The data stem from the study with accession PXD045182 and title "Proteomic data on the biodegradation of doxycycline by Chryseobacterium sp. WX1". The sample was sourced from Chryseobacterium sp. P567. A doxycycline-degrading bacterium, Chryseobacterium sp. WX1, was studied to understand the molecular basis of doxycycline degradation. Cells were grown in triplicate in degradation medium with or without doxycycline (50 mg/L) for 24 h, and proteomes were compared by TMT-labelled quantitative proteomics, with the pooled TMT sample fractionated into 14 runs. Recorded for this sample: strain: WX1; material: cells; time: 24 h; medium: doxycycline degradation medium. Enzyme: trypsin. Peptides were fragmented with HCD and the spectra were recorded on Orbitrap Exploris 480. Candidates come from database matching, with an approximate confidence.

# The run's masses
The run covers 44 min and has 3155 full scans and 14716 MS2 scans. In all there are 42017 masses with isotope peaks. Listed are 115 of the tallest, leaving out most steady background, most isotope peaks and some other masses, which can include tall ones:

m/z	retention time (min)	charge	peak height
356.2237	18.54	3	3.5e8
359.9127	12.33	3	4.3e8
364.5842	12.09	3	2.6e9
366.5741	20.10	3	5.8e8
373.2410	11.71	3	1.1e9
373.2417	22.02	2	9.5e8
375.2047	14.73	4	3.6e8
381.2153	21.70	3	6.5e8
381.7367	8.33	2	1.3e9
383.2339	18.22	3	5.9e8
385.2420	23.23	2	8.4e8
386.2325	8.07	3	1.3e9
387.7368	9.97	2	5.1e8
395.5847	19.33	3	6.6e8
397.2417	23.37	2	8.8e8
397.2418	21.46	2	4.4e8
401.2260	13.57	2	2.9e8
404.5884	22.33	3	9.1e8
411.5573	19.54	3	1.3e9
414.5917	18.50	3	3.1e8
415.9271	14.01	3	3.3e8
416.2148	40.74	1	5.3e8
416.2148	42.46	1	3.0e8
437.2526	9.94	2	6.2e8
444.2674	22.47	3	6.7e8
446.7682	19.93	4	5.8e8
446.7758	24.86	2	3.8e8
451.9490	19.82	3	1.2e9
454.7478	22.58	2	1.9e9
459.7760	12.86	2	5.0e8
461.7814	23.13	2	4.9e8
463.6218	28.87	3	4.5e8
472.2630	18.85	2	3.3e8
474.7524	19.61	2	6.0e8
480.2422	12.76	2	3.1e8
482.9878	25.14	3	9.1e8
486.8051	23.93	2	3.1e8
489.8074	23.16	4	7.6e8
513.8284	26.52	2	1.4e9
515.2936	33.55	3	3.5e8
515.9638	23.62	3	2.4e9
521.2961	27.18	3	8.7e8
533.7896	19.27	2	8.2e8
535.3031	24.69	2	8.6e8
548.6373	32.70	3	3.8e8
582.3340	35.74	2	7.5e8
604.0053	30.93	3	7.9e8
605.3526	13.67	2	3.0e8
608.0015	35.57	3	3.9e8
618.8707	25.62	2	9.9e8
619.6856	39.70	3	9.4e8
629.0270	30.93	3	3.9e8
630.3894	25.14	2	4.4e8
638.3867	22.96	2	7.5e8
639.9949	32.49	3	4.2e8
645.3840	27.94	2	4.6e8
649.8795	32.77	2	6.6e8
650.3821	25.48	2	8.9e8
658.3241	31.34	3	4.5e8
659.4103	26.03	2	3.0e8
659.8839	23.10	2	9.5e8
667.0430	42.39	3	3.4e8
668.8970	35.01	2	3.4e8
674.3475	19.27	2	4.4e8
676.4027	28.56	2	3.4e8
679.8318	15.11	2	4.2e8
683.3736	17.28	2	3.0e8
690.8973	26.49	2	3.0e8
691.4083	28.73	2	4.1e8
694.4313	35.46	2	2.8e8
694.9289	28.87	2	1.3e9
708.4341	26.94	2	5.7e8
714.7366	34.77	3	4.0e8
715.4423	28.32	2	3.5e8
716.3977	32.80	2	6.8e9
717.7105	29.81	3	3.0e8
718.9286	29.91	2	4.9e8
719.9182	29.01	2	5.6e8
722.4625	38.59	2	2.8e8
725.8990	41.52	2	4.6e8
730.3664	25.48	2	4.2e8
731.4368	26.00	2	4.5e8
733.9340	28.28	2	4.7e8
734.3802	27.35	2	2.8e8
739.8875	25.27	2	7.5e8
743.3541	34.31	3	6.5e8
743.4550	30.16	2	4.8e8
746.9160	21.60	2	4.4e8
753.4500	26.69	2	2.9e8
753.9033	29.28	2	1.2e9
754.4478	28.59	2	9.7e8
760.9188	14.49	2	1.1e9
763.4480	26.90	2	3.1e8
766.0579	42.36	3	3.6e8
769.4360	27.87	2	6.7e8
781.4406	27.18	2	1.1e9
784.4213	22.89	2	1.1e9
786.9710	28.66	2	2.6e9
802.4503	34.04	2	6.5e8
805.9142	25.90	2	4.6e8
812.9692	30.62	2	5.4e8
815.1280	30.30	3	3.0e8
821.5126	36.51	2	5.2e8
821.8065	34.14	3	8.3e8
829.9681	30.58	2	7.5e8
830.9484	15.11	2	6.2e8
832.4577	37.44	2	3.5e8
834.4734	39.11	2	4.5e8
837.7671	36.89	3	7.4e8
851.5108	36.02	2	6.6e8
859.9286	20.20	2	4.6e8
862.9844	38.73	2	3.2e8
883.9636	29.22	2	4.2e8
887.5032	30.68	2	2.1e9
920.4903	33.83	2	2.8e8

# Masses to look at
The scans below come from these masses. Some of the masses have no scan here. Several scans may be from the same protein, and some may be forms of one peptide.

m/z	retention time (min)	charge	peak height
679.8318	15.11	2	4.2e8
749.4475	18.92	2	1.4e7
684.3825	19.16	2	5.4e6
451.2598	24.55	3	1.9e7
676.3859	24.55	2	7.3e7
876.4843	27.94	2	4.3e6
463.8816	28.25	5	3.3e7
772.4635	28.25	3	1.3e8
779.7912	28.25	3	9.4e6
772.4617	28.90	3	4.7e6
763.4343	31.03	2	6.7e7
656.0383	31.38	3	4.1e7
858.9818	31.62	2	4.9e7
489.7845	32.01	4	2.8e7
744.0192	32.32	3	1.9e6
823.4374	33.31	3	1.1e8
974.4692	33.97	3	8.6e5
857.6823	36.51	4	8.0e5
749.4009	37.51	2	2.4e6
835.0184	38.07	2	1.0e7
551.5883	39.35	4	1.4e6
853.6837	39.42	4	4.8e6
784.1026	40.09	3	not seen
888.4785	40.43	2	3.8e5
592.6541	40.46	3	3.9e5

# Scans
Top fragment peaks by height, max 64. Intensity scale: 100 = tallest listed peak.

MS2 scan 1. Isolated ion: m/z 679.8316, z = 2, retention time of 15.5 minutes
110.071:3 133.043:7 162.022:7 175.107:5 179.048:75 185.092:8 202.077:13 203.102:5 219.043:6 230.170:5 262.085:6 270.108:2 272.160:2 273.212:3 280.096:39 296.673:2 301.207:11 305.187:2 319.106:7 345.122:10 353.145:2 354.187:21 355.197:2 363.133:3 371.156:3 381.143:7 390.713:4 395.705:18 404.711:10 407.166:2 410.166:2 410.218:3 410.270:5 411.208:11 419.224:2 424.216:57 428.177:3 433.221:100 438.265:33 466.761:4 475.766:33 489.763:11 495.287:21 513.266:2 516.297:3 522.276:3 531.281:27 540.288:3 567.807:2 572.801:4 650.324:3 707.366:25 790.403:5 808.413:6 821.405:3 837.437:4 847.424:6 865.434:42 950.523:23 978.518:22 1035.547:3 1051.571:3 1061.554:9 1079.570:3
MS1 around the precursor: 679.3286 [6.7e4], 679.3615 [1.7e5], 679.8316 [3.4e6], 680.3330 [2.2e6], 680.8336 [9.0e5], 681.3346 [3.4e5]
Best candidate: (tmt)-AHGPDTGITTC(cam)
Match confidence: 99%
Protein: Succinate dehydrogenase/fumarate reductase iron-sulfur subunit (EG352_12540, A0A2P1DW22, Chryseobacterium indologenes)
Marked peaks: 110.071 imm H, 133.043 imm C(cam), 175.107 TT-28 internal, 179.048 y1, 185.092 TT-18 internal, 203.102 TT internal, 230.170 intact tag, 262.085 y2-18, 270.108 GPD internal, 272.160 TGI internal, 273.212 a1, 280.096 y2, 301.207 b1, 354.187 b5^2, 363.133 y3-18, 371.156 GPDT internal, 381.143 y3, 395.705 b6-18^2, 404.711 b6^2, 407.166 HGPD internal, 410.270 a2, 424.216 b7-18^2, 433.221 b7^2, 438.265 b2, 489.763 b8^2, 495.287 b3, 531.281 b9-18^2, 540.288 b9^2, 707.366 b5, 790.403 b6-18, 808.413 b6, 837.437 a7, 847.424 b7-18, 865.434 b7, 950.523 a8, 978.518 b8, 1051.571 a9, 1061.554 b9-18, 1079.570 b9

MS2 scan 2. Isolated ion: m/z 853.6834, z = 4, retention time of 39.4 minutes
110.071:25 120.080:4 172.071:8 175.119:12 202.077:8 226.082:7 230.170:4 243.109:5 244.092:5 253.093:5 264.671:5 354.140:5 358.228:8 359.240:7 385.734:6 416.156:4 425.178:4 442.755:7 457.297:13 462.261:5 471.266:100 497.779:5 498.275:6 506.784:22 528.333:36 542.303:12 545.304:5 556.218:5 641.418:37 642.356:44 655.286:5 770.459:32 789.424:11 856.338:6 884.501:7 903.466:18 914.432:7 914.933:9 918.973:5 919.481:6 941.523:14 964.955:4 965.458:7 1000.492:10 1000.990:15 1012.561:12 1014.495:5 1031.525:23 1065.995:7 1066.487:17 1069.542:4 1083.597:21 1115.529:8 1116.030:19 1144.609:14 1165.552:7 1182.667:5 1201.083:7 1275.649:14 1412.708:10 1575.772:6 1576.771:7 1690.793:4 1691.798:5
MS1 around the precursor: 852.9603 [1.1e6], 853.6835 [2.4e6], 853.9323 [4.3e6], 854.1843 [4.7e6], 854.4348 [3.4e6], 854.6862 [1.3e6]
Best candidate: (tmt)-QVALENGAAVVMATHDYHMIQNFPGEAIR
Match confidence: 99%
Protein: Cell division ATP-binding protein FtsE (EG352_12800, A0AAD1DV90, Chryseobacterium indologenes)
Marked peaks: 110.071 imm H, 120.080 imm F, 172.071 NG internal, 175.119 y1, 226.082 EN-18 internal, 230.170 intact tag, 243.109 QN internal, 244.092 EN internal, 253.093 HD internal, 354.140 THD internal, 358.228 b1, 359.240 y3, 416.156 HDY internal, 425.178 ATHD internal, 457.297 b2, 528.333 b3, 545.304 y5, 641.418 b4, 642.356 y6, 770.459 b5, 789.424 y7, 884.501 b6, 903.466 y8, 914.432 y15^2, 914.933 y15^2 M+1, 918.973 b16^2, 919.481 b16^2 M+1, 941.523 b7, 964.955 y16^2, 965.458 y16^2 M+1, 1012.561 b8, 1014.495 y9-17, 1031.525 y9, 1065.995 y18^2, 1083.597 b9, 1115.529 y19^2, 1116.030 y19^2 M+1, 1144.609 y10, 1182.667 b10, 1275.649 y11, 1412.708 y12, 1575.772 y13, 1576.771 y13 M+1, 1690.793 y14, 1691.798 y14 M+1

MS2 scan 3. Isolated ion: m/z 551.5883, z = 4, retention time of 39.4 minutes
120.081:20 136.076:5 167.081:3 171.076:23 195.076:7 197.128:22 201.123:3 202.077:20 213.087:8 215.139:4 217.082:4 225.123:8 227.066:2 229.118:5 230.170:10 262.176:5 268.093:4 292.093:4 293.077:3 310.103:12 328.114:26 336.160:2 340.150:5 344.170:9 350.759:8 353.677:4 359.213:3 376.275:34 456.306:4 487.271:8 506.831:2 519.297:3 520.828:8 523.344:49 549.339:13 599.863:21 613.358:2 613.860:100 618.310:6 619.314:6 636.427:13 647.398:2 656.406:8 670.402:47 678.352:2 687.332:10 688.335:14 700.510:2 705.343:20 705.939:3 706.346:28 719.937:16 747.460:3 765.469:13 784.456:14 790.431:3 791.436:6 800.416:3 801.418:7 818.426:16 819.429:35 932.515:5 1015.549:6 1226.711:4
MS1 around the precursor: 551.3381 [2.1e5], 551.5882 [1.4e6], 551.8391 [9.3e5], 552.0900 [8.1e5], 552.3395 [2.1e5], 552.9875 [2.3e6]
Best candidate: (tmt)-LK(tmt)PNEGEIVEIFK(tmt)
Match confidence: 99%
Protein: tRNA-specific 2-thiouridylase MnmA (mnmA, A0A411DS23, Chryseobacterium indologenes)
Marked peaks: 120.081 imm F, 201.123 VE-28 internal, 229.118 VE internal, 230.170 intact tag, 262.176 y2^2, 350.759 b2^2, 376.275 y1, 456.306 b4^2, 520.828 b5^2, 523.344 y2, 549.339 b6^2, 613.860 b7^2, 636.427 y3, 670.402 b8^2, 700.510 b2, 719.937 b9^2, 747.460 y4-18, 765.469 y4, 784.456 b10^2, 1226.711 b7

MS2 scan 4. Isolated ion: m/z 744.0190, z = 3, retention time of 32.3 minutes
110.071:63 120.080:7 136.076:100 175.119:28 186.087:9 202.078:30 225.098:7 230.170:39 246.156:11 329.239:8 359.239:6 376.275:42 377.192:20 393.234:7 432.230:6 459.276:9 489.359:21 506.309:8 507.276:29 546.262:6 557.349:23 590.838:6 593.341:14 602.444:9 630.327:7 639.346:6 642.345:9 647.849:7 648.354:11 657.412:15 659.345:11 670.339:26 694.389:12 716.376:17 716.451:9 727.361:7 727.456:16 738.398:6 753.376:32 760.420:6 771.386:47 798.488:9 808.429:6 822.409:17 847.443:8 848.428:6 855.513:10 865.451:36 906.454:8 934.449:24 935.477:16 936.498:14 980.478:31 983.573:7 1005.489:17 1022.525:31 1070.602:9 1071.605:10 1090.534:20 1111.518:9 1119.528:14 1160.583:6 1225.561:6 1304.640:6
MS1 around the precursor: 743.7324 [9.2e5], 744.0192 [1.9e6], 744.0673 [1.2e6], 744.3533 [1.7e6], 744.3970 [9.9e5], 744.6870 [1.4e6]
Best candidate: (tmt)-YNYVYAN(deam)MDGNTSFIAR isolated at M+1
Match confidence: 75%
Protein: T9SS type A sorting domain-containing protein (EU348_09510, A0A411DM44, Chryseobacterium indologenes), if the peptide is right
Marked peaks: 120.080 imm F, 136.076 imm Y, 175.119 y1, 230.170 intact tag, 246.156 y2, 359.239 y3, 393.234 b1, 506.309 y4, 507.276 b2, 593.341 y5, 642.345 a3, 670.339 b3, 694.389 y6, 808.429 y7, 847.443 y8-18, 848.428 y8-17, 865.451 y8, 980.478 y9, 1111.518 y10

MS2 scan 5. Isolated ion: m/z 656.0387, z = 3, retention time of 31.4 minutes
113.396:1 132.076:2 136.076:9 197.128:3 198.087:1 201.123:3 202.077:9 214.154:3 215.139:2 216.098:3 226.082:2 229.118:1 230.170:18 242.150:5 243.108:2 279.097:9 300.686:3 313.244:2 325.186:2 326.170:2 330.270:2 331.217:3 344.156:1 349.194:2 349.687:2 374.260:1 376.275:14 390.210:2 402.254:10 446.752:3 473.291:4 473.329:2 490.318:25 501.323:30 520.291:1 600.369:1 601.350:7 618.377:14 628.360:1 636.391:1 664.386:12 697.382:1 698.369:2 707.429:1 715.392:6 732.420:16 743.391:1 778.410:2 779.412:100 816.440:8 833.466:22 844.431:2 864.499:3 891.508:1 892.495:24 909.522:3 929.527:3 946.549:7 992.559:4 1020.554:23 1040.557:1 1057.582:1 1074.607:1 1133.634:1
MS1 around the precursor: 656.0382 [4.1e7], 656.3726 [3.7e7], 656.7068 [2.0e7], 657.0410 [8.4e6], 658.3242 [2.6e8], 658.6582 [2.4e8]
Best candidate: (tmt)-TAVYDIQITNQNK(tmt)
Match confidence: 99%
Protein: Hotdog fold thioesterase (EU348_20065, A0A411DSL5, Chryseobacterium indologenes)
Marked peaks: 136.076 imm Y, 197.128 IT-18 internal, 198.087 TN-18 internal, 201.123 DI-28 internal, 214.154 IQ-28 internal, 215.139 IT internal, 216.098 TN internal, 229.118 DI internal, 230.170 intact tag, 242.150 IQ internal, 243.108 NQ internal, 279.097 YD internal, 331.217 b1, 344.156 TNQ internal, 374.260 a2, 376.275 y1, 402.254 b2, 473.291 y2-17, 473.329 a3, 490.318 y2, 501.323 b3, 600.369 y3-18, 601.350 y3-17, 618.377 y3, 636.391 a4, 664.386 b4, 715.392 y4-17, 732.420 y4, 779.412 b5, 816.440 y5-17, 833.466 y5, 864.499 a6, 892.495 b6, 929.527 y6-17, 946.549 y6, 992.559 a7, 1020.554 b7, 1057.582 y7-17, 1074.607 y7, 1133.634 b8

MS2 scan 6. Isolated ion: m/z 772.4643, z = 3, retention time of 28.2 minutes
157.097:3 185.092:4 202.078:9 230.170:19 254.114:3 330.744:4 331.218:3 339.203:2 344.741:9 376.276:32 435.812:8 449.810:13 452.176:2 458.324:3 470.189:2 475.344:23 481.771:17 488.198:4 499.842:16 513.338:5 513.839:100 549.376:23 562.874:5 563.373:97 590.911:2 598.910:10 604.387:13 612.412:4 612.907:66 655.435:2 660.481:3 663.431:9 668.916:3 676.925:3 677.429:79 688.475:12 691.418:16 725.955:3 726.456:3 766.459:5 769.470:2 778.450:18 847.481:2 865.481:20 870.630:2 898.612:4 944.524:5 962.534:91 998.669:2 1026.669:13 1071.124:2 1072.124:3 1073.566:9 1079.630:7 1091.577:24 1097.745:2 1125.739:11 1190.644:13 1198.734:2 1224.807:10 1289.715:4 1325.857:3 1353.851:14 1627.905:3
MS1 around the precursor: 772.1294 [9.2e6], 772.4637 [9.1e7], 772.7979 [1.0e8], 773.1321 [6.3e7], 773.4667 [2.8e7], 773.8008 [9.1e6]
Best candidate: (tmt)-TK(tmt)PLQVVEPSSSEVK(tmt)
Match confidence: 99%
Protein: Electron transfer flavoprotein subunit beta (EU348_02610, A0A411DIA4, Chryseobacterium indologenes)
Marked peaks: 157.097 PS-28 internal, 185.092 PS internal, 230.170 intact tag, 331.218 b1, 339.203 PLQ internal, 344.741 b2^2, 376.276 y1, 449.810 b4^2, 475.344 y2, 481.771 y7^2, 488.198 PSSSE internal, 513.839 b5^2, 563.373 b6^2, 604.387 y3, 612.907 b7^2, 660.481 a2, 668.916 b8-17^2, 677.429 b8^2, 688.475 b2, 691.418 y4, 725.955 b9^2, 726.456 b9^2 M+1, 766.459 p-18^3, 769.470 b10^2, 778.450 y5, 865.481 y6, 898.612 b4, 944.524 y7-18, 962.534 y7, 998.669 a5, 1026.669 b5, 1073.566 y8-18, 1091.577 y8, 1097.745 a6, 1125.739 b6, 1190.644 y9, 1224.807 b7, 1289.715 y10, 1325.857 a8, 1353.851 b8, 1627.905 y13

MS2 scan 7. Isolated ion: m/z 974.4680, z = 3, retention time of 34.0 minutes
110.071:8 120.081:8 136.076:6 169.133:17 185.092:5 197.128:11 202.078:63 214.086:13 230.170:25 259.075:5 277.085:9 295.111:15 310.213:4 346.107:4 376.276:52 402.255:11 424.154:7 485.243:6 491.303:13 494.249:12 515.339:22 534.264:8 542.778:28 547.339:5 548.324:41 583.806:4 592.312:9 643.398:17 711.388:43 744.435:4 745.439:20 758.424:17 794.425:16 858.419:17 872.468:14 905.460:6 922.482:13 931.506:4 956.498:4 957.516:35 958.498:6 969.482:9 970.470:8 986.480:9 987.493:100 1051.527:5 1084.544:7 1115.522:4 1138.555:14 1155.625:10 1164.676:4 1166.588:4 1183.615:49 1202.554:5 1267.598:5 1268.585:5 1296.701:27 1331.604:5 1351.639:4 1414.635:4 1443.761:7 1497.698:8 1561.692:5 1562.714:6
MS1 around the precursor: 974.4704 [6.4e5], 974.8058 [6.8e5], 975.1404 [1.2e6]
Best candidate: (tmt)-TAIQDNDPVIFM(ox)ESEQM(ox)YGDK(tmt)
Match confidence: 99%
Protein: Pyruvate dehydrogenase complex E1 component subunit beta (EG352_10805, A0AAD0YWH7, Chryseobacterium indologenes)
Marked peaks: 120.081 imm F, 136.076 imm Y, 169.133 PV-28 internal, 197.128 PV internal, 230.170 intact tag, 259.075 M(ox)E-18 internal, 277.085 M(ox)E internal, 295.111 FM(ox) internal, 310.213 PVI internal, 376.276 y1, 402.255 b2, 424.154 FM(ox)E internal, 491.303 y2, 515.339 b3, 548.324 y3, 643.398 b4, 711.388 y4, 758.424 b5, 794.425 y5-64, 858.419 y5, 872.468 b6, 922.482 y6-64, 969.482 b7-18, 970.470 b7-17, 986.480 y6, 987.493 b7, 1051.527 y7-64, 1084.544 b8, 1115.522 y7, 1138.555 y8-64, 1155.625 a9, 1166.588 b9-17, 1183.615 b9, 1202.554 y8, 1267.598 y9-64, 1296.701 b10, 1331.604 y9, 1414.635 y10-64, 1443.761 b11

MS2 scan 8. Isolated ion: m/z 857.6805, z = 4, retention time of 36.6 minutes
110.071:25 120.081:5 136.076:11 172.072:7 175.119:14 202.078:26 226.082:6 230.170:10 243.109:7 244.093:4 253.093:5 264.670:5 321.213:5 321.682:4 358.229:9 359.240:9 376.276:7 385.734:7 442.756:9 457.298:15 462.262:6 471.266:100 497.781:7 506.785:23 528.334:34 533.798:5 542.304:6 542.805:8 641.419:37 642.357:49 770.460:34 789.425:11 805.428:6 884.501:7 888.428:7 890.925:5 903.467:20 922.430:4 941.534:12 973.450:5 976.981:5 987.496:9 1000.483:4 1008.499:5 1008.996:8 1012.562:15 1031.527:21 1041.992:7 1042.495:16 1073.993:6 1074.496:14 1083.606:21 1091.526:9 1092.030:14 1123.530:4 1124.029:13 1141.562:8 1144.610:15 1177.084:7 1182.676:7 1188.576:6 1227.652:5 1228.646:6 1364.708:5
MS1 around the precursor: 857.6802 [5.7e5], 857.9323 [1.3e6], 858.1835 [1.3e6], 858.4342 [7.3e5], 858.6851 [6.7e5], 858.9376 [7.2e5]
Compared with scan 2, this peptide measures about 15.99 Da heavier. The peaks in common include scan 2's b10, y1, y3, y6, y7, y8, y9 and y10. Moved by the same mass, divided by the ion's charge: scan 2's y15^2 to 922.430, y18^2 to 1073.993, y19^2 to 1123.530.
Best candidate: (tmt)-QVALENGAAVVMATHDYHM(ox)IQNFPGEAIR
Match confidence: 70%
Other candidates: (tmt)-QVALENGAAVVM(ox)ATHDYHMIQNFPGEAIR (prob. 25%)
The doubt is over which residue is modified.
Protein: Cell division ATP-binding protein FtsE (EG352_12800, A0AAD1DV90, Chryseobacterium indologenes)
Marked peaks (top candidate): 110.071 imm H, 120.081 imm F, 136.076 imm Y, 172.072 NG internal, 175.119 y1, 226.082 EN-18 internal, 230.170 intact tag, 243.109 QN internal, 244.093 EN internal, 253.093 HD internal, 321.682 y6^2, 358.229 b1, 359.240 y3, 457.298 b2, 528.334 b3, 641.419 b4, 642.357 y6, 770.460 b5, 789.425 y7, 884.501 b6, 903.467 y8, 922.430 y15^2, 941.534 b7, 1012.562 b8, 1031.527 y9, 1041.992 y18-64^2, 1042.495 y18-64^2 M+1, 1073.993 y18^2, 1074.496 y18^2 M+1, 1083.606 b9, 1091.526 y19-64^2, 1092.030 y19-64^2 M+1, 1123.530 y19^2, 1144.610 y10, 1182.676 b10, 1227.652 y11-64, 1228.646 y11-64 M+1, 1364.708 y12-64

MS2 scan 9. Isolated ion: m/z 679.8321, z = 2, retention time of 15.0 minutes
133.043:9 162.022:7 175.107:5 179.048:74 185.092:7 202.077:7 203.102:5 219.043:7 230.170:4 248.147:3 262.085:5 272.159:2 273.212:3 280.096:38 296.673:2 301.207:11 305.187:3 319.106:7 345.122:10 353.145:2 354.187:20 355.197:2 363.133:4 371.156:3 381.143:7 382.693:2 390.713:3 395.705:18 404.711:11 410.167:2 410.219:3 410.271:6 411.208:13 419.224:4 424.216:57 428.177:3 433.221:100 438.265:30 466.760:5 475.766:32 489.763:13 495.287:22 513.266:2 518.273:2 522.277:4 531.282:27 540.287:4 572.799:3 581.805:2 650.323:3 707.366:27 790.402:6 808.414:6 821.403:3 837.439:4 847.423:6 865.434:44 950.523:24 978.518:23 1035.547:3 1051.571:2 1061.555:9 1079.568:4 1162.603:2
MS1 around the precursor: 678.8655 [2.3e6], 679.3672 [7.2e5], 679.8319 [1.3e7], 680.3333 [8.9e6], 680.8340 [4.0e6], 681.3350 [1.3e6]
Same precursor as scan 1. Recurring here: scan 1's b7^2, b8, b8^2, b9, b9^2, y1, y2 and y3.
Best candidate: (tmt)-AHGPDTGITTC(cam)
Match confidence: 99%
Protein: Succinate dehydrogenase/fumarate reductase iron-sulfur subunit (EG352_12540, A0A2P1DW22, Chryseobacterium indologenes)
Marked peaks: 133.043 imm C(cam), 175.107 TT-28 internal, 179.048 y1, 185.092 TT-18 internal, 203.102 TT internal, 230.170 intact tag, 262.085 y2-18, 272.159 TGI internal, 273.212 a1, 280.096 y2, 301.207 b1, 354.187 b5^2, 363.133 y3-18, 371.156 GPDT internal, 381.143 y3, 395.705 b6-18^2, 404.711 b6^2, 410.271 a2, 424.216 b7-18^2, 433.221 b7^2, 438.265 b2, 489.763 b8^2, 495.287 b3, 531.282 b9-18^2, 540.287 b9^2, 581.805 b10-18^2, 707.366 b5, 790.402 b6-18, 808.414 b6, 837.439 a7, 847.423 b7-18, 865.434 b7, 950.523 a8, 978.518 b8, 1051.571 a9, 1061.555 b9-18, 1079.568 b9, 1162.603 b10-18

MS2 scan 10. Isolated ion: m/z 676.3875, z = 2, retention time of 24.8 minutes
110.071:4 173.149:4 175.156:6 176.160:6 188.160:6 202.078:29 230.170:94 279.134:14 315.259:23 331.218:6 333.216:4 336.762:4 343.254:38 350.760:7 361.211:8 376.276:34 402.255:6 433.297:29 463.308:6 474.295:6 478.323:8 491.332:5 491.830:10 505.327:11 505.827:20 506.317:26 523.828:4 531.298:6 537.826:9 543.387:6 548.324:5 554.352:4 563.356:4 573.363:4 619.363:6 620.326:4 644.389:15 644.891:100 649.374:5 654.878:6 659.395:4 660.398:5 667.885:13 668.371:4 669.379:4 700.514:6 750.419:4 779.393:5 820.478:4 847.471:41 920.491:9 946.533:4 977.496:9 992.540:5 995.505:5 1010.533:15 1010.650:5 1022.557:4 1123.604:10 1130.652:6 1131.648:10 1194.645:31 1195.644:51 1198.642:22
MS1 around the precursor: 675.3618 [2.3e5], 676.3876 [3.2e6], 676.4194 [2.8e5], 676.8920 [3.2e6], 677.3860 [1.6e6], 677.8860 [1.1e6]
Best candidate: (tmt)-TAMSLGADK(tmt)
Match confidence: 90%
Protein: tRNA-specific 2-thiouridylase MnmA (mnmA, A0A411DS23, Chryseobacterium indologenes)
Marked peaks: 230.170 intact tag, 331.218 b1, 376.276 y1, 402.255 b2, 619.363 y4, 620.326 b4

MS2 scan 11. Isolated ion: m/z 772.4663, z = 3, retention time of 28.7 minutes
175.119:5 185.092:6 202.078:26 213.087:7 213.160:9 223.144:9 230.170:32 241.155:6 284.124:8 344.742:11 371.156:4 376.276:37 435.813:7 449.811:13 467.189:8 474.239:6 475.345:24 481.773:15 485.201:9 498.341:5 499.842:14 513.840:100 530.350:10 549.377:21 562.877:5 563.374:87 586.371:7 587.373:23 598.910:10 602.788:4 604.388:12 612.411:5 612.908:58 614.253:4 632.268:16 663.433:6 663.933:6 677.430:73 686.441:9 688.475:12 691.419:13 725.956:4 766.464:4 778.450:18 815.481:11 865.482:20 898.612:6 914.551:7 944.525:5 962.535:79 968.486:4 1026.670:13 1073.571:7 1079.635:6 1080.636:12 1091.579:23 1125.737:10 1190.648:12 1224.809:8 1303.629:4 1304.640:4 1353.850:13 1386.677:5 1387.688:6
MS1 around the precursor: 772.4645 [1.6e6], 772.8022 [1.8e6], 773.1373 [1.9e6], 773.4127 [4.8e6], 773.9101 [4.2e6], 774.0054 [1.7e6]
Same precursor as scan 6. The peaks in common include that scan's y3, y4, y5, y6, y7, y7^2, y8 and y9.
Best candidate: (tmt)-TK(tmt)PLQVVEPSSSEVK(tmt)
Match confidence: 99%
Protein: Electron transfer flavoprotein subunit beta (EU348_02610, A0A411DIA4, Chryseobacterium indologenes)
Marked peaks: 185.092 PS internal, 230.170 intact tag, 344.742 b2^2, 376.276 y1, 449.811 b4^2, 475.345 y2, 481.773 y7^2, 513.840 b5^2, 563.374 b6^2, 586.371 y3-18, 604.388 y3, 612.908 b7^2, 677.430 b8^2, 688.475 b2, 691.419 y4, 725.956 b9^2, 766.464 p-18^3, 778.450 y5, 865.482 y6, 898.612 b4, 944.525 y7-18, 962.535 y7, 1026.670 b5, 1073.571 y8-18, 1091.579 y8, 1125.737 b6, 1190.648 y9, 1224.809 b7, 1353.850 b8

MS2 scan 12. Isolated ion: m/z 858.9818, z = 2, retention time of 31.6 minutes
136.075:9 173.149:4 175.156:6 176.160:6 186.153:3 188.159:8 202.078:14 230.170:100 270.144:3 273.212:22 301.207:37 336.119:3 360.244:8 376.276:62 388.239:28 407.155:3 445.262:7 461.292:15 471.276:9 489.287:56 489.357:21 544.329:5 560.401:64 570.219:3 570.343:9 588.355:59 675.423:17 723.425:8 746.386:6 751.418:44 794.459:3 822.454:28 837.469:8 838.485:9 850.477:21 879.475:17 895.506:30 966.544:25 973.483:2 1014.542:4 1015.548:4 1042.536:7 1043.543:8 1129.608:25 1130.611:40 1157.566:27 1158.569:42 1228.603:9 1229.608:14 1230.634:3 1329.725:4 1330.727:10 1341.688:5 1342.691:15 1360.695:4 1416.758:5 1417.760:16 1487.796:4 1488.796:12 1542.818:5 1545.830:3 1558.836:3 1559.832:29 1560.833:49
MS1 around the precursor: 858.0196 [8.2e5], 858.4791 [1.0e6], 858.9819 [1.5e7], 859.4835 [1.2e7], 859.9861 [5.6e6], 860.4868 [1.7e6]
Best candidate: (tmt)-ASTVYAGYDALK(tmt)
Match confidence: 99%
Protein: SDR family NAD(P)-dependent oxidoreductase (EU348_19190, A0A411DS69, Chryseobacterium indologenes)
Marked peaks: 136.075 imm Y, 230.170 intact tag, 273.212 a1, 301.207 b1, 336.119 GYD internal, 360.244 a2, 376.276 y1, 388.239 b2, 407.155 AGYD internal, 461.292 a3, 471.276 b3-18, 489.287 b3, 489.357 y2, 560.401 y3, 570.343 b4-18, 588.355 b4, 675.423 y4, 723.425 a5, 751.418 b5, 794.459 a6, 822.454 b6, 838.485 y5, 879.475 b7, 895.506 y6, 966.544 y7, 1014.542 a8, 1015.548 a8 M+1, 1042.536 b8, 1043.543 b8 M+1, 1129.608 y8, 1157.566 b9, 1228.603 b10, 1329.725 y10, 1341.688 b11, 1416.758 y11

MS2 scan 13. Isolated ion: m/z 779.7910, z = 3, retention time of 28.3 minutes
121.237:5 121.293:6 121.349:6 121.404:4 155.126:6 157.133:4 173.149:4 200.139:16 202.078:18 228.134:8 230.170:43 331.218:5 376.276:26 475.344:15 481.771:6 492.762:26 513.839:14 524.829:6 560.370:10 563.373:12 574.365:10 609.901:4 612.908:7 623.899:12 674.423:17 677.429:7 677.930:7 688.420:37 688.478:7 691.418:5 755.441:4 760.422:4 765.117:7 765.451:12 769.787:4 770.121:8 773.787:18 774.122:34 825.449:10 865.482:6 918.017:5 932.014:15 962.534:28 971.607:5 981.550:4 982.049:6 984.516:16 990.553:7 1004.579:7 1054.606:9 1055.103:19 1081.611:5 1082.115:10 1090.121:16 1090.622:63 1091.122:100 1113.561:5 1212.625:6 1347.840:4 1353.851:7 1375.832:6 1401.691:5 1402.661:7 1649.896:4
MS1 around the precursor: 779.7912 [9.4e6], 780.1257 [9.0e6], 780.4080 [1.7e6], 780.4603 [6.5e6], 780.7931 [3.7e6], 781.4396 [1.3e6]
Relative to scan 11, the neutral mass is about 21.97 Da heavier. Recurring here: scan 11's b6^2, b7^2, y1, y2, y4, y6, y7 and y7^2. Moved by the same mass, divided by the ion's charge: that scan's b8 to 1375.832, b8^2 to 688.420, y8 to 1113.561, y9 to 1212.625.
Best candidate: (tmt)-TK(tmt)PLQVVEPSSSEVK(tmt) plus a sodium ion in place of a proton (+21.982 Da), site not determined
Match confidence: 90%
Protein: Electron transfer flavoprotein subunit beta (EU348_02610, A0A411DIA4, Chryseobacterium indologenes)
Marked peaks: 230.170 intact tag, 331.218 b1, 376.276 y1, 475.344 y2, 481.771 y7^2, 513.839 b5^2, 563.373 b6^2, 612.908 b7^2, 688.420 b8^2, 688.478 b2, 691.418 y4, 773.787 p-18^3, 774.122 p-17^3, 825.449 y13^2, 865.482 y6, 932.014 b13^2, 962.534 y7, 981.550 b14^2, 982.049 b14^2 M+1, 1113.561 y8, 1212.625 y9, 1347.840 a8, 1375.832 b8, 1649.896 y13

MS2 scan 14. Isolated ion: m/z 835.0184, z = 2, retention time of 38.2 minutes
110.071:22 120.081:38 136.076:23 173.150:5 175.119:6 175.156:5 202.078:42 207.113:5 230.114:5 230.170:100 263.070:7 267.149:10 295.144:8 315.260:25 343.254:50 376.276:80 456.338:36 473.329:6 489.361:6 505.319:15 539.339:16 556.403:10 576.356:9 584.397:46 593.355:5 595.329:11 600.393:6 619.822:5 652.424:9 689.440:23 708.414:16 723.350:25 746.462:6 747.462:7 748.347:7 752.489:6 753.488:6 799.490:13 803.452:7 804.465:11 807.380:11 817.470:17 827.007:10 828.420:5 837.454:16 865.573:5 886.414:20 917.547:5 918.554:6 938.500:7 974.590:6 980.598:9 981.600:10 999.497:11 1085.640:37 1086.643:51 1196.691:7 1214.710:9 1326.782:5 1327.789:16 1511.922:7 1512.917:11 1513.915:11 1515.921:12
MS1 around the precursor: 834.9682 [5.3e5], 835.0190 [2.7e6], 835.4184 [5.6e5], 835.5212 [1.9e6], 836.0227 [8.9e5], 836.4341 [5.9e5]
Best candidate: (tmt)-IIQPAIDLAEK(tmt)
Match confidence: 50%
Other candidates: (tmt)-LIQPAIDLAEK(tmt) (prob. 50%)
I/L variants: identical fragment masses.
Protein: Glutathione hydrolase proenzyme (ggt, A0AAJ1R3K7, Chryseobacterium gambrini)
Marked peaks (top candidate): 230.170 intact tag, 315.260 a1, 343.254 b1, 376.276 y1, 456.338 b2, 505.319 y2, 556.403 a3, 576.356 y3, 584.397 b3, 689.440 y4, 752.489 b5, 804.465 y5, 865.573 b6, 917.547 y6, 918.554 y6 M+1, 980.598 b7, 981.600 b7 M+1, 1085.640 y8, 1326.782 y10

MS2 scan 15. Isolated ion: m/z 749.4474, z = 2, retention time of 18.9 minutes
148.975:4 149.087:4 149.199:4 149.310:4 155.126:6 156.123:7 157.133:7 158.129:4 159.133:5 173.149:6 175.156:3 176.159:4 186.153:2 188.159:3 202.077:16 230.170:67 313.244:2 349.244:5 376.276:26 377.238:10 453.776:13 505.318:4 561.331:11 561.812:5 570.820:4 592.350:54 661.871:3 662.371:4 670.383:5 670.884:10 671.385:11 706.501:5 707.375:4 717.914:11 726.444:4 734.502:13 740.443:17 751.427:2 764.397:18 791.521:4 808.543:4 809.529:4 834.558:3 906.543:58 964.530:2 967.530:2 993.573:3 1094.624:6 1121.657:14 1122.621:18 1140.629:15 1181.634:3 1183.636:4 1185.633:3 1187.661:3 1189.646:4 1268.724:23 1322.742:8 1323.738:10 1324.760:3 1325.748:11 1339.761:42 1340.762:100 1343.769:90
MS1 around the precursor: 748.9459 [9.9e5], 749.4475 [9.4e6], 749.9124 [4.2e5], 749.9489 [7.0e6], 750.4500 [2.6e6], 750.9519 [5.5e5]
Best candidate: (tmt)-FK(tmt)GDSEK(tmt)
Match confidence: 98%
Protein: SDR family NAD(P)-dependent oxidoreductase (EU348_19190, A0A411DS69, Chryseobacterium indologenes)
Marked peaks: 230.170 intact tag, 349.244 a1, 376.276 y1, 377.238 b1, 453.776 b4^2, 505.318 y2, 561.331 y6^2, 561.812 b6^2, 592.350 y3, 706.501 a2, 707.375 y4, 734.502 b2, 740.443 p-18^2, 764.397 y5, 791.521 b3, 906.543 b4, 993.573 b5, 1094.624 a6, 1121.657 y6, 1122.621 b6

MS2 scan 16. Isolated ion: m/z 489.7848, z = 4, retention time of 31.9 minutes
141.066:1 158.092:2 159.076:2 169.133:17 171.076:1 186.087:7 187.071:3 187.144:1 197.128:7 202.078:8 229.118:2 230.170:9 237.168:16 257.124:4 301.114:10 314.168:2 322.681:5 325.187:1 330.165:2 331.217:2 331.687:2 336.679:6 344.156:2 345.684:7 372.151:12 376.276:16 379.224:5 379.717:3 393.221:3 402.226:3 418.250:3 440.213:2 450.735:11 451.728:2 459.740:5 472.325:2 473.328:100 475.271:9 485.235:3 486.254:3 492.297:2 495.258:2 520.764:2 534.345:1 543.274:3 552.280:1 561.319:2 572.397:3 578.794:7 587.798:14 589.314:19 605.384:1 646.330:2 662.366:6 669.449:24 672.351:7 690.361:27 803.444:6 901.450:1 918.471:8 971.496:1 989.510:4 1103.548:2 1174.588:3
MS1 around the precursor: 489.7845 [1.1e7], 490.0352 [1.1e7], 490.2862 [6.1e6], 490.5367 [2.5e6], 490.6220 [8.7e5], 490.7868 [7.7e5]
Best candidate: (tmt)-TSGNTLDANAIPVPK(tmt)
Match confidence: 99%
Protein: Succinate dehydrogenase/fumarate reductase iron-sulfur subunit (EG352_12540, A0A2P1DW22, Chryseobacterium indologenes)
Marked peaks: 158.092 AN-28 internal, 159.076 DA-28 internal, 169.133 PV-28 internal, 186.087 AN internal, 187.071 DA internal, 197.128 PV internal, 229.118 LD internal, 230.170 intact tag, 237.168 y2^2, 257.124 ANA internal, 301.114 DAN internal, 330.165 TLD internal, 331.217 b1, 372.151 DANA internal, 376.276 y1, 418.250 b2, 473.328 y2, 475.271 b3, 561.319 a4, 572.397 y3, 589.314 b4, 662.366 a5, 669.449 y4, 672.351 b5-18, 690.361 b5, 803.444 b6, 901.450 b7-17, 918.471 b7, 971.496 b8-18, 989.510 b8, 1103.548 b9, 1174.588 b10

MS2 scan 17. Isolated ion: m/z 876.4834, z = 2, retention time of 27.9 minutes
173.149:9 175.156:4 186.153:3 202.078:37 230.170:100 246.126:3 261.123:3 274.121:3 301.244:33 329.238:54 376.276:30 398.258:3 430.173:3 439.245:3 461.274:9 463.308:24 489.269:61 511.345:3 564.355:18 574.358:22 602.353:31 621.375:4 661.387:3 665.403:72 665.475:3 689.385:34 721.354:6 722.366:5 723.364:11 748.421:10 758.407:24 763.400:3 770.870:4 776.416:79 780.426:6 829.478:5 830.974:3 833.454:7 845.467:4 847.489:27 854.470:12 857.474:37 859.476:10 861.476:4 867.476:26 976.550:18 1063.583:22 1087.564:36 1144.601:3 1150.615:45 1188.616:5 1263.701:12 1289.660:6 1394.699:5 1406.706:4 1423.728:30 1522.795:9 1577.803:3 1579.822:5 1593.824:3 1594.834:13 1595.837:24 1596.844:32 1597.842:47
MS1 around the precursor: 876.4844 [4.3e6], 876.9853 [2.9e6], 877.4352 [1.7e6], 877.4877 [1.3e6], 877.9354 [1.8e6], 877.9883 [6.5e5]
Best candidate: (tmt)-VC(cam)ISSVPDTTSK(tmt)
Match confidence: 99%
Protein: Electron transfer flavoprotein subunit beta (EU348_02610, A0A411DIA4, Chryseobacterium indologenes)
Marked peaks: 230.170 intact tag, 246.126 C(cam)I-28 internal, 274.121 C(cam)I internal, 301.244 a1, 329.238 b1, 376.276 y1, 439.245 y6^2, 461.274 a2, 463.308 y2, 489.269 b2, 564.355 y3, 574.358 a3, 602.353 b3, 661.387 a4, 665.403 y4, 689.385 b4, 748.421 a5, 758.407 b5-18, 763.400 y5-17, 776.416 b5, 780.426 y5, 857.474 b6-18, 859.476 y6-18, 867.476 p-18^2, 976.550 y7, 1063.583 y8, 1087.564 b8, 1150.615 y9, 1188.616 b9, 1263.701 y10, 1289.660 b10, 1406.706 y11-17, 1423.728 y11

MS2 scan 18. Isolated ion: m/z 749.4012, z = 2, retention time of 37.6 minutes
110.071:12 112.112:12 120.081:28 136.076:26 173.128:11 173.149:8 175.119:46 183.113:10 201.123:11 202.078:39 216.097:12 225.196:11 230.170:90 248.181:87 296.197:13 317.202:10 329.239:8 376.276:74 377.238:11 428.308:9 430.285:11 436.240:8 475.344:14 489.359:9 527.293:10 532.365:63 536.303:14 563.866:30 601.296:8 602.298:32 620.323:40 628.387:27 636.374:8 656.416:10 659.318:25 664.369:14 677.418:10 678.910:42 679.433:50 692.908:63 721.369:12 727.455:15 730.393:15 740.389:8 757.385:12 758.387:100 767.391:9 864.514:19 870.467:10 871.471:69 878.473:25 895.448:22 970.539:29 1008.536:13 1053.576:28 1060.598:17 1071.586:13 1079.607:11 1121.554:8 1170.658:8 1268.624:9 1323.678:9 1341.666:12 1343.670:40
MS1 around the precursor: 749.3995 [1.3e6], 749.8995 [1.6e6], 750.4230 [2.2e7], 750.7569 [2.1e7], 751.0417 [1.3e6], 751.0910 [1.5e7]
Best candidate: (tmt)-FQDFQLLSDR
Match confidence: 65%
Protein: Cell division ATP-binding protein FtsE (EG352_12800, A0AAD1DV90, Chryseobacterium indologenes), if the peptide is right
Marked peaks: 120.081 imm F, 175.119 y1, 230.170 intact tag, 377.238 b1, 620.323 b3, 740.389 p-18^2, 767.391 b4, 878.473 y7, 895.448 b5, 1008.536 b6, 1121.554 y9, 1323.678 b9

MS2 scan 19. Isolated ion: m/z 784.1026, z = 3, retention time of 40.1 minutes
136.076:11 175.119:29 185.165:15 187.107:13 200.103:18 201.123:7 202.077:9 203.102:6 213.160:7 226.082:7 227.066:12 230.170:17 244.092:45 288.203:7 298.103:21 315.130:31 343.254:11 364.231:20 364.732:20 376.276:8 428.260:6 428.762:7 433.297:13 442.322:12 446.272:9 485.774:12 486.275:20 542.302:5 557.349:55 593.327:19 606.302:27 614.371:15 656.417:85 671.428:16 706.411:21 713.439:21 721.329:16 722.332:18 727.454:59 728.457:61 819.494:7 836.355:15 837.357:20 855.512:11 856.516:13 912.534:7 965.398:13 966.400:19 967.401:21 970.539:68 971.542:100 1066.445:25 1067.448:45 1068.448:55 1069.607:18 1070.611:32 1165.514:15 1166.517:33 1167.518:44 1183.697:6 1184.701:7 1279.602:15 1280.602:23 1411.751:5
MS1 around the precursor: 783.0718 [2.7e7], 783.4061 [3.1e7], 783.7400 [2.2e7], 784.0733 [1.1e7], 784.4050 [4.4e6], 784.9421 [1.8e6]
Best candidate: (tmt)-EIAAVAQNGGYDLILC(cam)GK(tmt)
Match confidence: 90%
Protein: Electron transfer flavoprotein subunit beta (EU348_02610, A0A411DIA4, Chryseobacterium indologenes)
Marked peaks: 136.076 imm Y, 230.170 intact tag, 376.276 y1, 433.297 y2, 593.327 y3, 614.371 b4, 706.411 y4, 713.439 b5, 819.494 y5, 912.534 b7
Likely interfering peptide: (tmt)-LVDVAQDVIVTEDDC(cam)GTLR [z=3] - 175.119 y1, 288.203 y2, 442.322 b2, 446.272 y4, 557.349 b3, 606.302 y5, 656.417 b4, 721.329 y6, 727.454 b5, 836.355 y7, 855.512 b6, 965.398 y8, 970.539 b7, 1066.445 y9, 1069.607 b8, 1165.514 y10

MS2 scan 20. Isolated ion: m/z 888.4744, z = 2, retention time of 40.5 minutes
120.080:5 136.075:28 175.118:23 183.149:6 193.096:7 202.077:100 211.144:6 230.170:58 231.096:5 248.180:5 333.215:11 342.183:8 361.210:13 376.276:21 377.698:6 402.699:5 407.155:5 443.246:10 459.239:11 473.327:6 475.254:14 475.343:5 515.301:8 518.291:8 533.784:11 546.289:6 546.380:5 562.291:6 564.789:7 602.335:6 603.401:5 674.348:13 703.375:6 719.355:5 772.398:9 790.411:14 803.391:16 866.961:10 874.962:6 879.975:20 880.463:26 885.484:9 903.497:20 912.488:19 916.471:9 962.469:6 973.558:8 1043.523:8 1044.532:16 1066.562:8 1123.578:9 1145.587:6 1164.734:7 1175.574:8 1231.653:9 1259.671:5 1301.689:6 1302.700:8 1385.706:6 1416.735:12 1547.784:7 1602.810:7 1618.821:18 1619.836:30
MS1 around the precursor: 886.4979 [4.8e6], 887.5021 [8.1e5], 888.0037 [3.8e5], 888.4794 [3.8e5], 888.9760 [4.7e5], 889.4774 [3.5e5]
Best candidate: (tmt)-MNAQELQTLLTER
Match confidence: 90%
Protein: Uncharacterized protein (EU348_01230, A0A411DHP2, Chryseobacterium indologenes)
Marked peaks: 175.118 y1, 230.170 intact tag, 333.215 a1, 361.210 b1, 475.254 b2, 518.291 y4, 546.289 b3, 674.348 b4, 803.391 b5, 916.471 b6, 973.558 y8, 1044.532 b7, 1145.587 b8

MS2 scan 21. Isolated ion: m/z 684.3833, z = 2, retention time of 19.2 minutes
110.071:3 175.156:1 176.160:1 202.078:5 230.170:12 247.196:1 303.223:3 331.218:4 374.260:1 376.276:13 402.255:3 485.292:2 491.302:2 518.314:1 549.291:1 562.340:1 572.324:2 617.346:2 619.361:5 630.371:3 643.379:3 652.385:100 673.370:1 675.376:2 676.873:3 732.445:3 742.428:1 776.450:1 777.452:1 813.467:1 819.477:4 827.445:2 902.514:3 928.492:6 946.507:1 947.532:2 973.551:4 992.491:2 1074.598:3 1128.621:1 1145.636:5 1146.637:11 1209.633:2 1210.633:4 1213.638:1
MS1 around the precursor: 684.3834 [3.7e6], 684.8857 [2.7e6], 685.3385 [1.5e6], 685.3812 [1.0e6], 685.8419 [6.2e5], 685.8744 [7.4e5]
Compared with scan 10, this peptide measures about 15.99 Da heavier. Shared peaks include that scan's b1, b2, y1 and y4.
Best candidate: (tmt)-TAM(ox)SLGADK(tmt)
Match confidence: 99%
Protein: tRNA-specific 2-thiouridylase MnmA (mnmA, A0A411DS23, Chryseobacterium indologenes)
Marked peaks: 230.170 intact tag, 303.223 a1, 331.218 b1, 374.260 a2, 376.276 y1, 402.255 b2, 485.292 b3-64, 491.302 y2, 549.291 b3, 562.340 y3, 572.324 b4-64, 619.361 y4, 652.385 p-64^2, 675.376 p-18^2, 732.445 y5, 742.428 b6-64, 813.467 b7-64, 819.477 y6, 902.514 y7-64, 928.492 b8-64, 973.551 y8-64, 992.491 b8

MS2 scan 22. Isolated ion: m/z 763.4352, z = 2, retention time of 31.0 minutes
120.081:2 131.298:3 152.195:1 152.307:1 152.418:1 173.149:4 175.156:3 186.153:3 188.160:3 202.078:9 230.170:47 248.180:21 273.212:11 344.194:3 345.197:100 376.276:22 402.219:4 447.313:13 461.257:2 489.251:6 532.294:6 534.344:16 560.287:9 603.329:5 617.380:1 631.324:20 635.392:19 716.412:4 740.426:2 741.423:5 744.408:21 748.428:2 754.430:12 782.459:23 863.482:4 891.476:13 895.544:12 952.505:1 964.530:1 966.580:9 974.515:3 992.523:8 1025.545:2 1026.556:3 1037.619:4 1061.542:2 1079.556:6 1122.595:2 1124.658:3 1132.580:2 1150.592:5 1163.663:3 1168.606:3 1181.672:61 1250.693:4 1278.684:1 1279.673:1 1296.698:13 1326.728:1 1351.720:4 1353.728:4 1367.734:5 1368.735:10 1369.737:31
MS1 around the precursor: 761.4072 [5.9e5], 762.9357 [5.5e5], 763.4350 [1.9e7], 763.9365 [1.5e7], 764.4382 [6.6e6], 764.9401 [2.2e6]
Best candidate: (tmt)-N(deam)GSAALFTSAK(tmt)
Match confidence: 99%
Protein: a variant or close relative of Succinate dehydrogenase/fumarate reductase iron-sulfur subunit (EG352_12540, A0A2P1DW22, Chryseobacterium indologenes)
Marked peaks: 120.081 imm F, 230.170 intact tag, 345.197 b1, 376.276 y1, 402.219 b2, 447.313 y2, 461.257 a3, 489.251 b3, 532.294 a4, 534.344 y3, 560.287 b4, 603.329 a5, 617.380 y4-18, 631.324 b5, 635.392 y4, 716.412 a6, 744.408 b6, 754.430 p-18^2, 782.459 y5, 863.482 a7, 891.476 b7, 895.544 y6, 964.530 a8, 966.580 y7, 974.515 b8-18, 992.523 b8, 1037.619 y8, 1061.542 b9-18, 1079.556 b9, 1122.595 a10, 1124.658 y9, 1132.580 b10-18, 1150.592 b10, 1163.663 y10-18, 1181.672 y10

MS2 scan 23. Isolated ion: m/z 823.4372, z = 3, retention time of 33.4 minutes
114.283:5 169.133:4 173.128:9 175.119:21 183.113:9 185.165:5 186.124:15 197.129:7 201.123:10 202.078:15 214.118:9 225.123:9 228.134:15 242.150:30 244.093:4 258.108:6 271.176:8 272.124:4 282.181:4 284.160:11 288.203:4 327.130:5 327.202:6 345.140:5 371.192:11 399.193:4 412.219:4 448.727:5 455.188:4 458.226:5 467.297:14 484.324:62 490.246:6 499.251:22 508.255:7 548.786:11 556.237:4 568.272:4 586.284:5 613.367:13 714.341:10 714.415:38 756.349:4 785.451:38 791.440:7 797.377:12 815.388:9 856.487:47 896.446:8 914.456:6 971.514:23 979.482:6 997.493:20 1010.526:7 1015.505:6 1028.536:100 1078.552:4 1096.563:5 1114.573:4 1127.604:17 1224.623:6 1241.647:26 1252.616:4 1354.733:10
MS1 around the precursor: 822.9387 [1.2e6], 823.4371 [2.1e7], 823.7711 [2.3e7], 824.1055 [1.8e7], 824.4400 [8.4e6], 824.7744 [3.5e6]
Best candidate: LQESQGATVTVINVGDAATEPVIR
Match confidence: 99%
Protein: Electron transfer flavoprotein subunit beta (EU348_02610, A0A411DIA4, Chryseobacterium indologenes)
Marked peaks: 169.133 PV-28 internal, 173.128 TV-28 internal, 175.119 y1, 183.113 TV-18 internal, 186.124 NV-28 internal, 197.129 PV internal, 201.123 TV internal, 214.118 NV internal, 225.123 b2-17, 228.134 IN internal, 242.150 b2, 244.093 GDA internal, 258.108 QE internal, 271.176 y2-17, 272.124 VGD internal, 288.203 y2, 327.130 QES-18 internal, 327.202 VIN internal, 345.140 QES internal, 371.192 b3, 458.226 b4, 467.297 y4-17, 484.324 y4, 568.272 b5-18, 586.284 b5, 613.367 y5, 714.341 b7, 714.415 y6, 785.451 y7, 797.377 b8-18, 815.388 b8, 856.487 y8, 896.446 b9-18, 914.456 b9, 971.514 y9, 997.493 b10-18, 1010.526 y10-18, 1015.505 b10, 1028.536 y10, 1096.563 b11-18, 1114.573 b11, 1127.604 y11, 1224.623 y12-17, 1241.647 y12, 1354.733 y13

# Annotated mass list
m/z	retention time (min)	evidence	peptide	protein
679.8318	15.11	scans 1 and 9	(tmt)-AHGPDTGITTC(cam)	Succinate dehydrogenase/fumarate reductase iron-sulfur subunit (A0A2P1DW22)
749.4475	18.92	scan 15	(tmt)-FK(tmt)GDSEK(tmt)	SDR family NAD(P)-dependent oxidoreductase (A0A411DS69)
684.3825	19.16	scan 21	(tmt)-TAM(ox)SLGADK(tmt)	mnmA
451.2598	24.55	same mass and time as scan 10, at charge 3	(tmt)-TAMSLGADK(tmt)	mnmA
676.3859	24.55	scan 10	(tmt)-TAMSLGADK(tmt)	mnmA
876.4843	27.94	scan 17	(tmt)-VC(cam)ISSVPDTTSK(tmt)	Electron transfer flavoprotein subunit beta (A0A411DIA4)
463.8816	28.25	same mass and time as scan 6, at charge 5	(tmt)-TK(tmt)PLQVVEPSSSEVK(tmt)	Electron transfer flavoprotein subunit beta (A0A411DIA4)
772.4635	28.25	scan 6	(tmt)-TK(tmt)PLQVVEPSSSEVK(tmt)	Electron transfer flavoprotein subunit beta (A0A411DIA4)
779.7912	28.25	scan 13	(tmt)-TK(tmt)PLQVVEPSSSEVK(tmt), carrying a sodium ion in place of a proton (+21.982 Da) at an undetermined site	Electron transfer flavoprotein subunit beta (A0A411DIA4)
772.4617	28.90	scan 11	(tmt)-TK(tmt)PLQVVEPSSSEVK(tmt)	Electron transfer flavoprotein subunit beta (A0A411DIA4)
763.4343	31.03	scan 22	(tmt)-N(deam)GSAALFTSAK(tmt)	a variant or close relative of Succinate dehydrogenase/fumarate reductase iron-sulfur subunit (A0A2P1DW22)
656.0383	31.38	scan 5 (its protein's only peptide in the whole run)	(tmt)-TAVYDIQITNQNK(tmt)	Hotdog fold thioesterase (A0A411DSL5) (rests on one peptide)
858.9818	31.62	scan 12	(tmt)-ASTVYAGYDALK(tmt)	SDR family NAD(P)-dependent oxidoreductase (A0A411DS69)
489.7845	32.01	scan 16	(tmt)-TSGNTLDANAIPVPK(tmt)	Succinate dehydrogenase/fumarate reductase iron-sulfur subunit (A0A2P1DW22)
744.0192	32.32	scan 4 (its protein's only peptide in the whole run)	(tmt)-YNYVYAN(deam)MDGNTSFIAR isolated at M+1 (uncertain)	T9SS type A sorting domain-containing protein (A0A411DM44), if the peptide is right (rests on one peptide)
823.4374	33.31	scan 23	LQESQGATVTVINVGDAATEPVIR	Electron transfer flavoprotein subunit beta (A0A411DIA4)
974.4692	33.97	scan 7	(tmt)-TAIQDNDPVIFM(ox)ESEQM(ox)YGDK(tmt)	Pyruvate dehydrogenase complex E1 component subunit beta (A0AAD0YWH7)
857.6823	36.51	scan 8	(tmt)-QVALENGAAVVMATHDYHM(ox)IQNFPGEAIR (site uncertain)	Cell division ATP-binding protein FtsE (A0AAD1DV90)
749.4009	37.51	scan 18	(tmt)-FQDFQLLSDR (uncertain)	Cell division ATP-binding protein FtsE (A0AAD1DV90), if the peptide is right
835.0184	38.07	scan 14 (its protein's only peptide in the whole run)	(tmt)-IIQPAIDLAEK(tmt) (I or L uncertain)	ggt (rests on one peptide)
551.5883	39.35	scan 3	(tmt)-LK(tmt)PNEGEIVEIFK(tmt)	mnmA
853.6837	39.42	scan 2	(tmt)-QVALENGAAVVMATHDYHMIQNFPGEAIR	Cell division ATP-binding protein FtsE (A0AAD1DV90)
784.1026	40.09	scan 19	(tmt)-EIAAVAQNGGYDLILC(cam)GK(tmt)	Electron transfer flavoprotein subunit beta (A0A411DIA4)
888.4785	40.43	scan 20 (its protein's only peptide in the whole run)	(tmt)-MNAQELQTLLTER	Uncharacterized protein (A0A411DHP2) (rests on one peptide)
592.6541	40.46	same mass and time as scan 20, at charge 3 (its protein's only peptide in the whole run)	(tmt)-MNAQELQTLLTER	Uncharacterized protein (A0A411DHP2) (rests on one peptide)

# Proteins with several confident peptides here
- Scans 1, 9, 16 and 22: 3 peptides of Succinate dehydrogenase/fumarate reductase iron-sulfur subunit (EG352_12540, A0A2P1DW22, Chryseobacterium indologenes) or of its close relatives.
- Scans 3, 10 and 21: 2 peptides of tRNA-specific 2-thiouridylase MnmA (mnmA, A0A411DS23, Chryseobacterium indologenes). These scans cover residues 111-119 and 215-227 of its 395 residues.
- Scans 6, 11, 13, 17, 19 and 23: 4 peptides of Electron transfer flavoprotein subunit beta (EU348_02610, A0A411DIA4, Chryseobacterium indologenes). These scans cover residues 5-16, 49-72, 98-115 and 197-211 of its 248 residues.
- Scans 12 and 15: 2 peptides of SDR family NAD(P)-dependent oxidoreductase (EU348_19190, A0A411DS69, Chryseobacterium indologenes). These scans cover residues 192-210 of its 249 residues.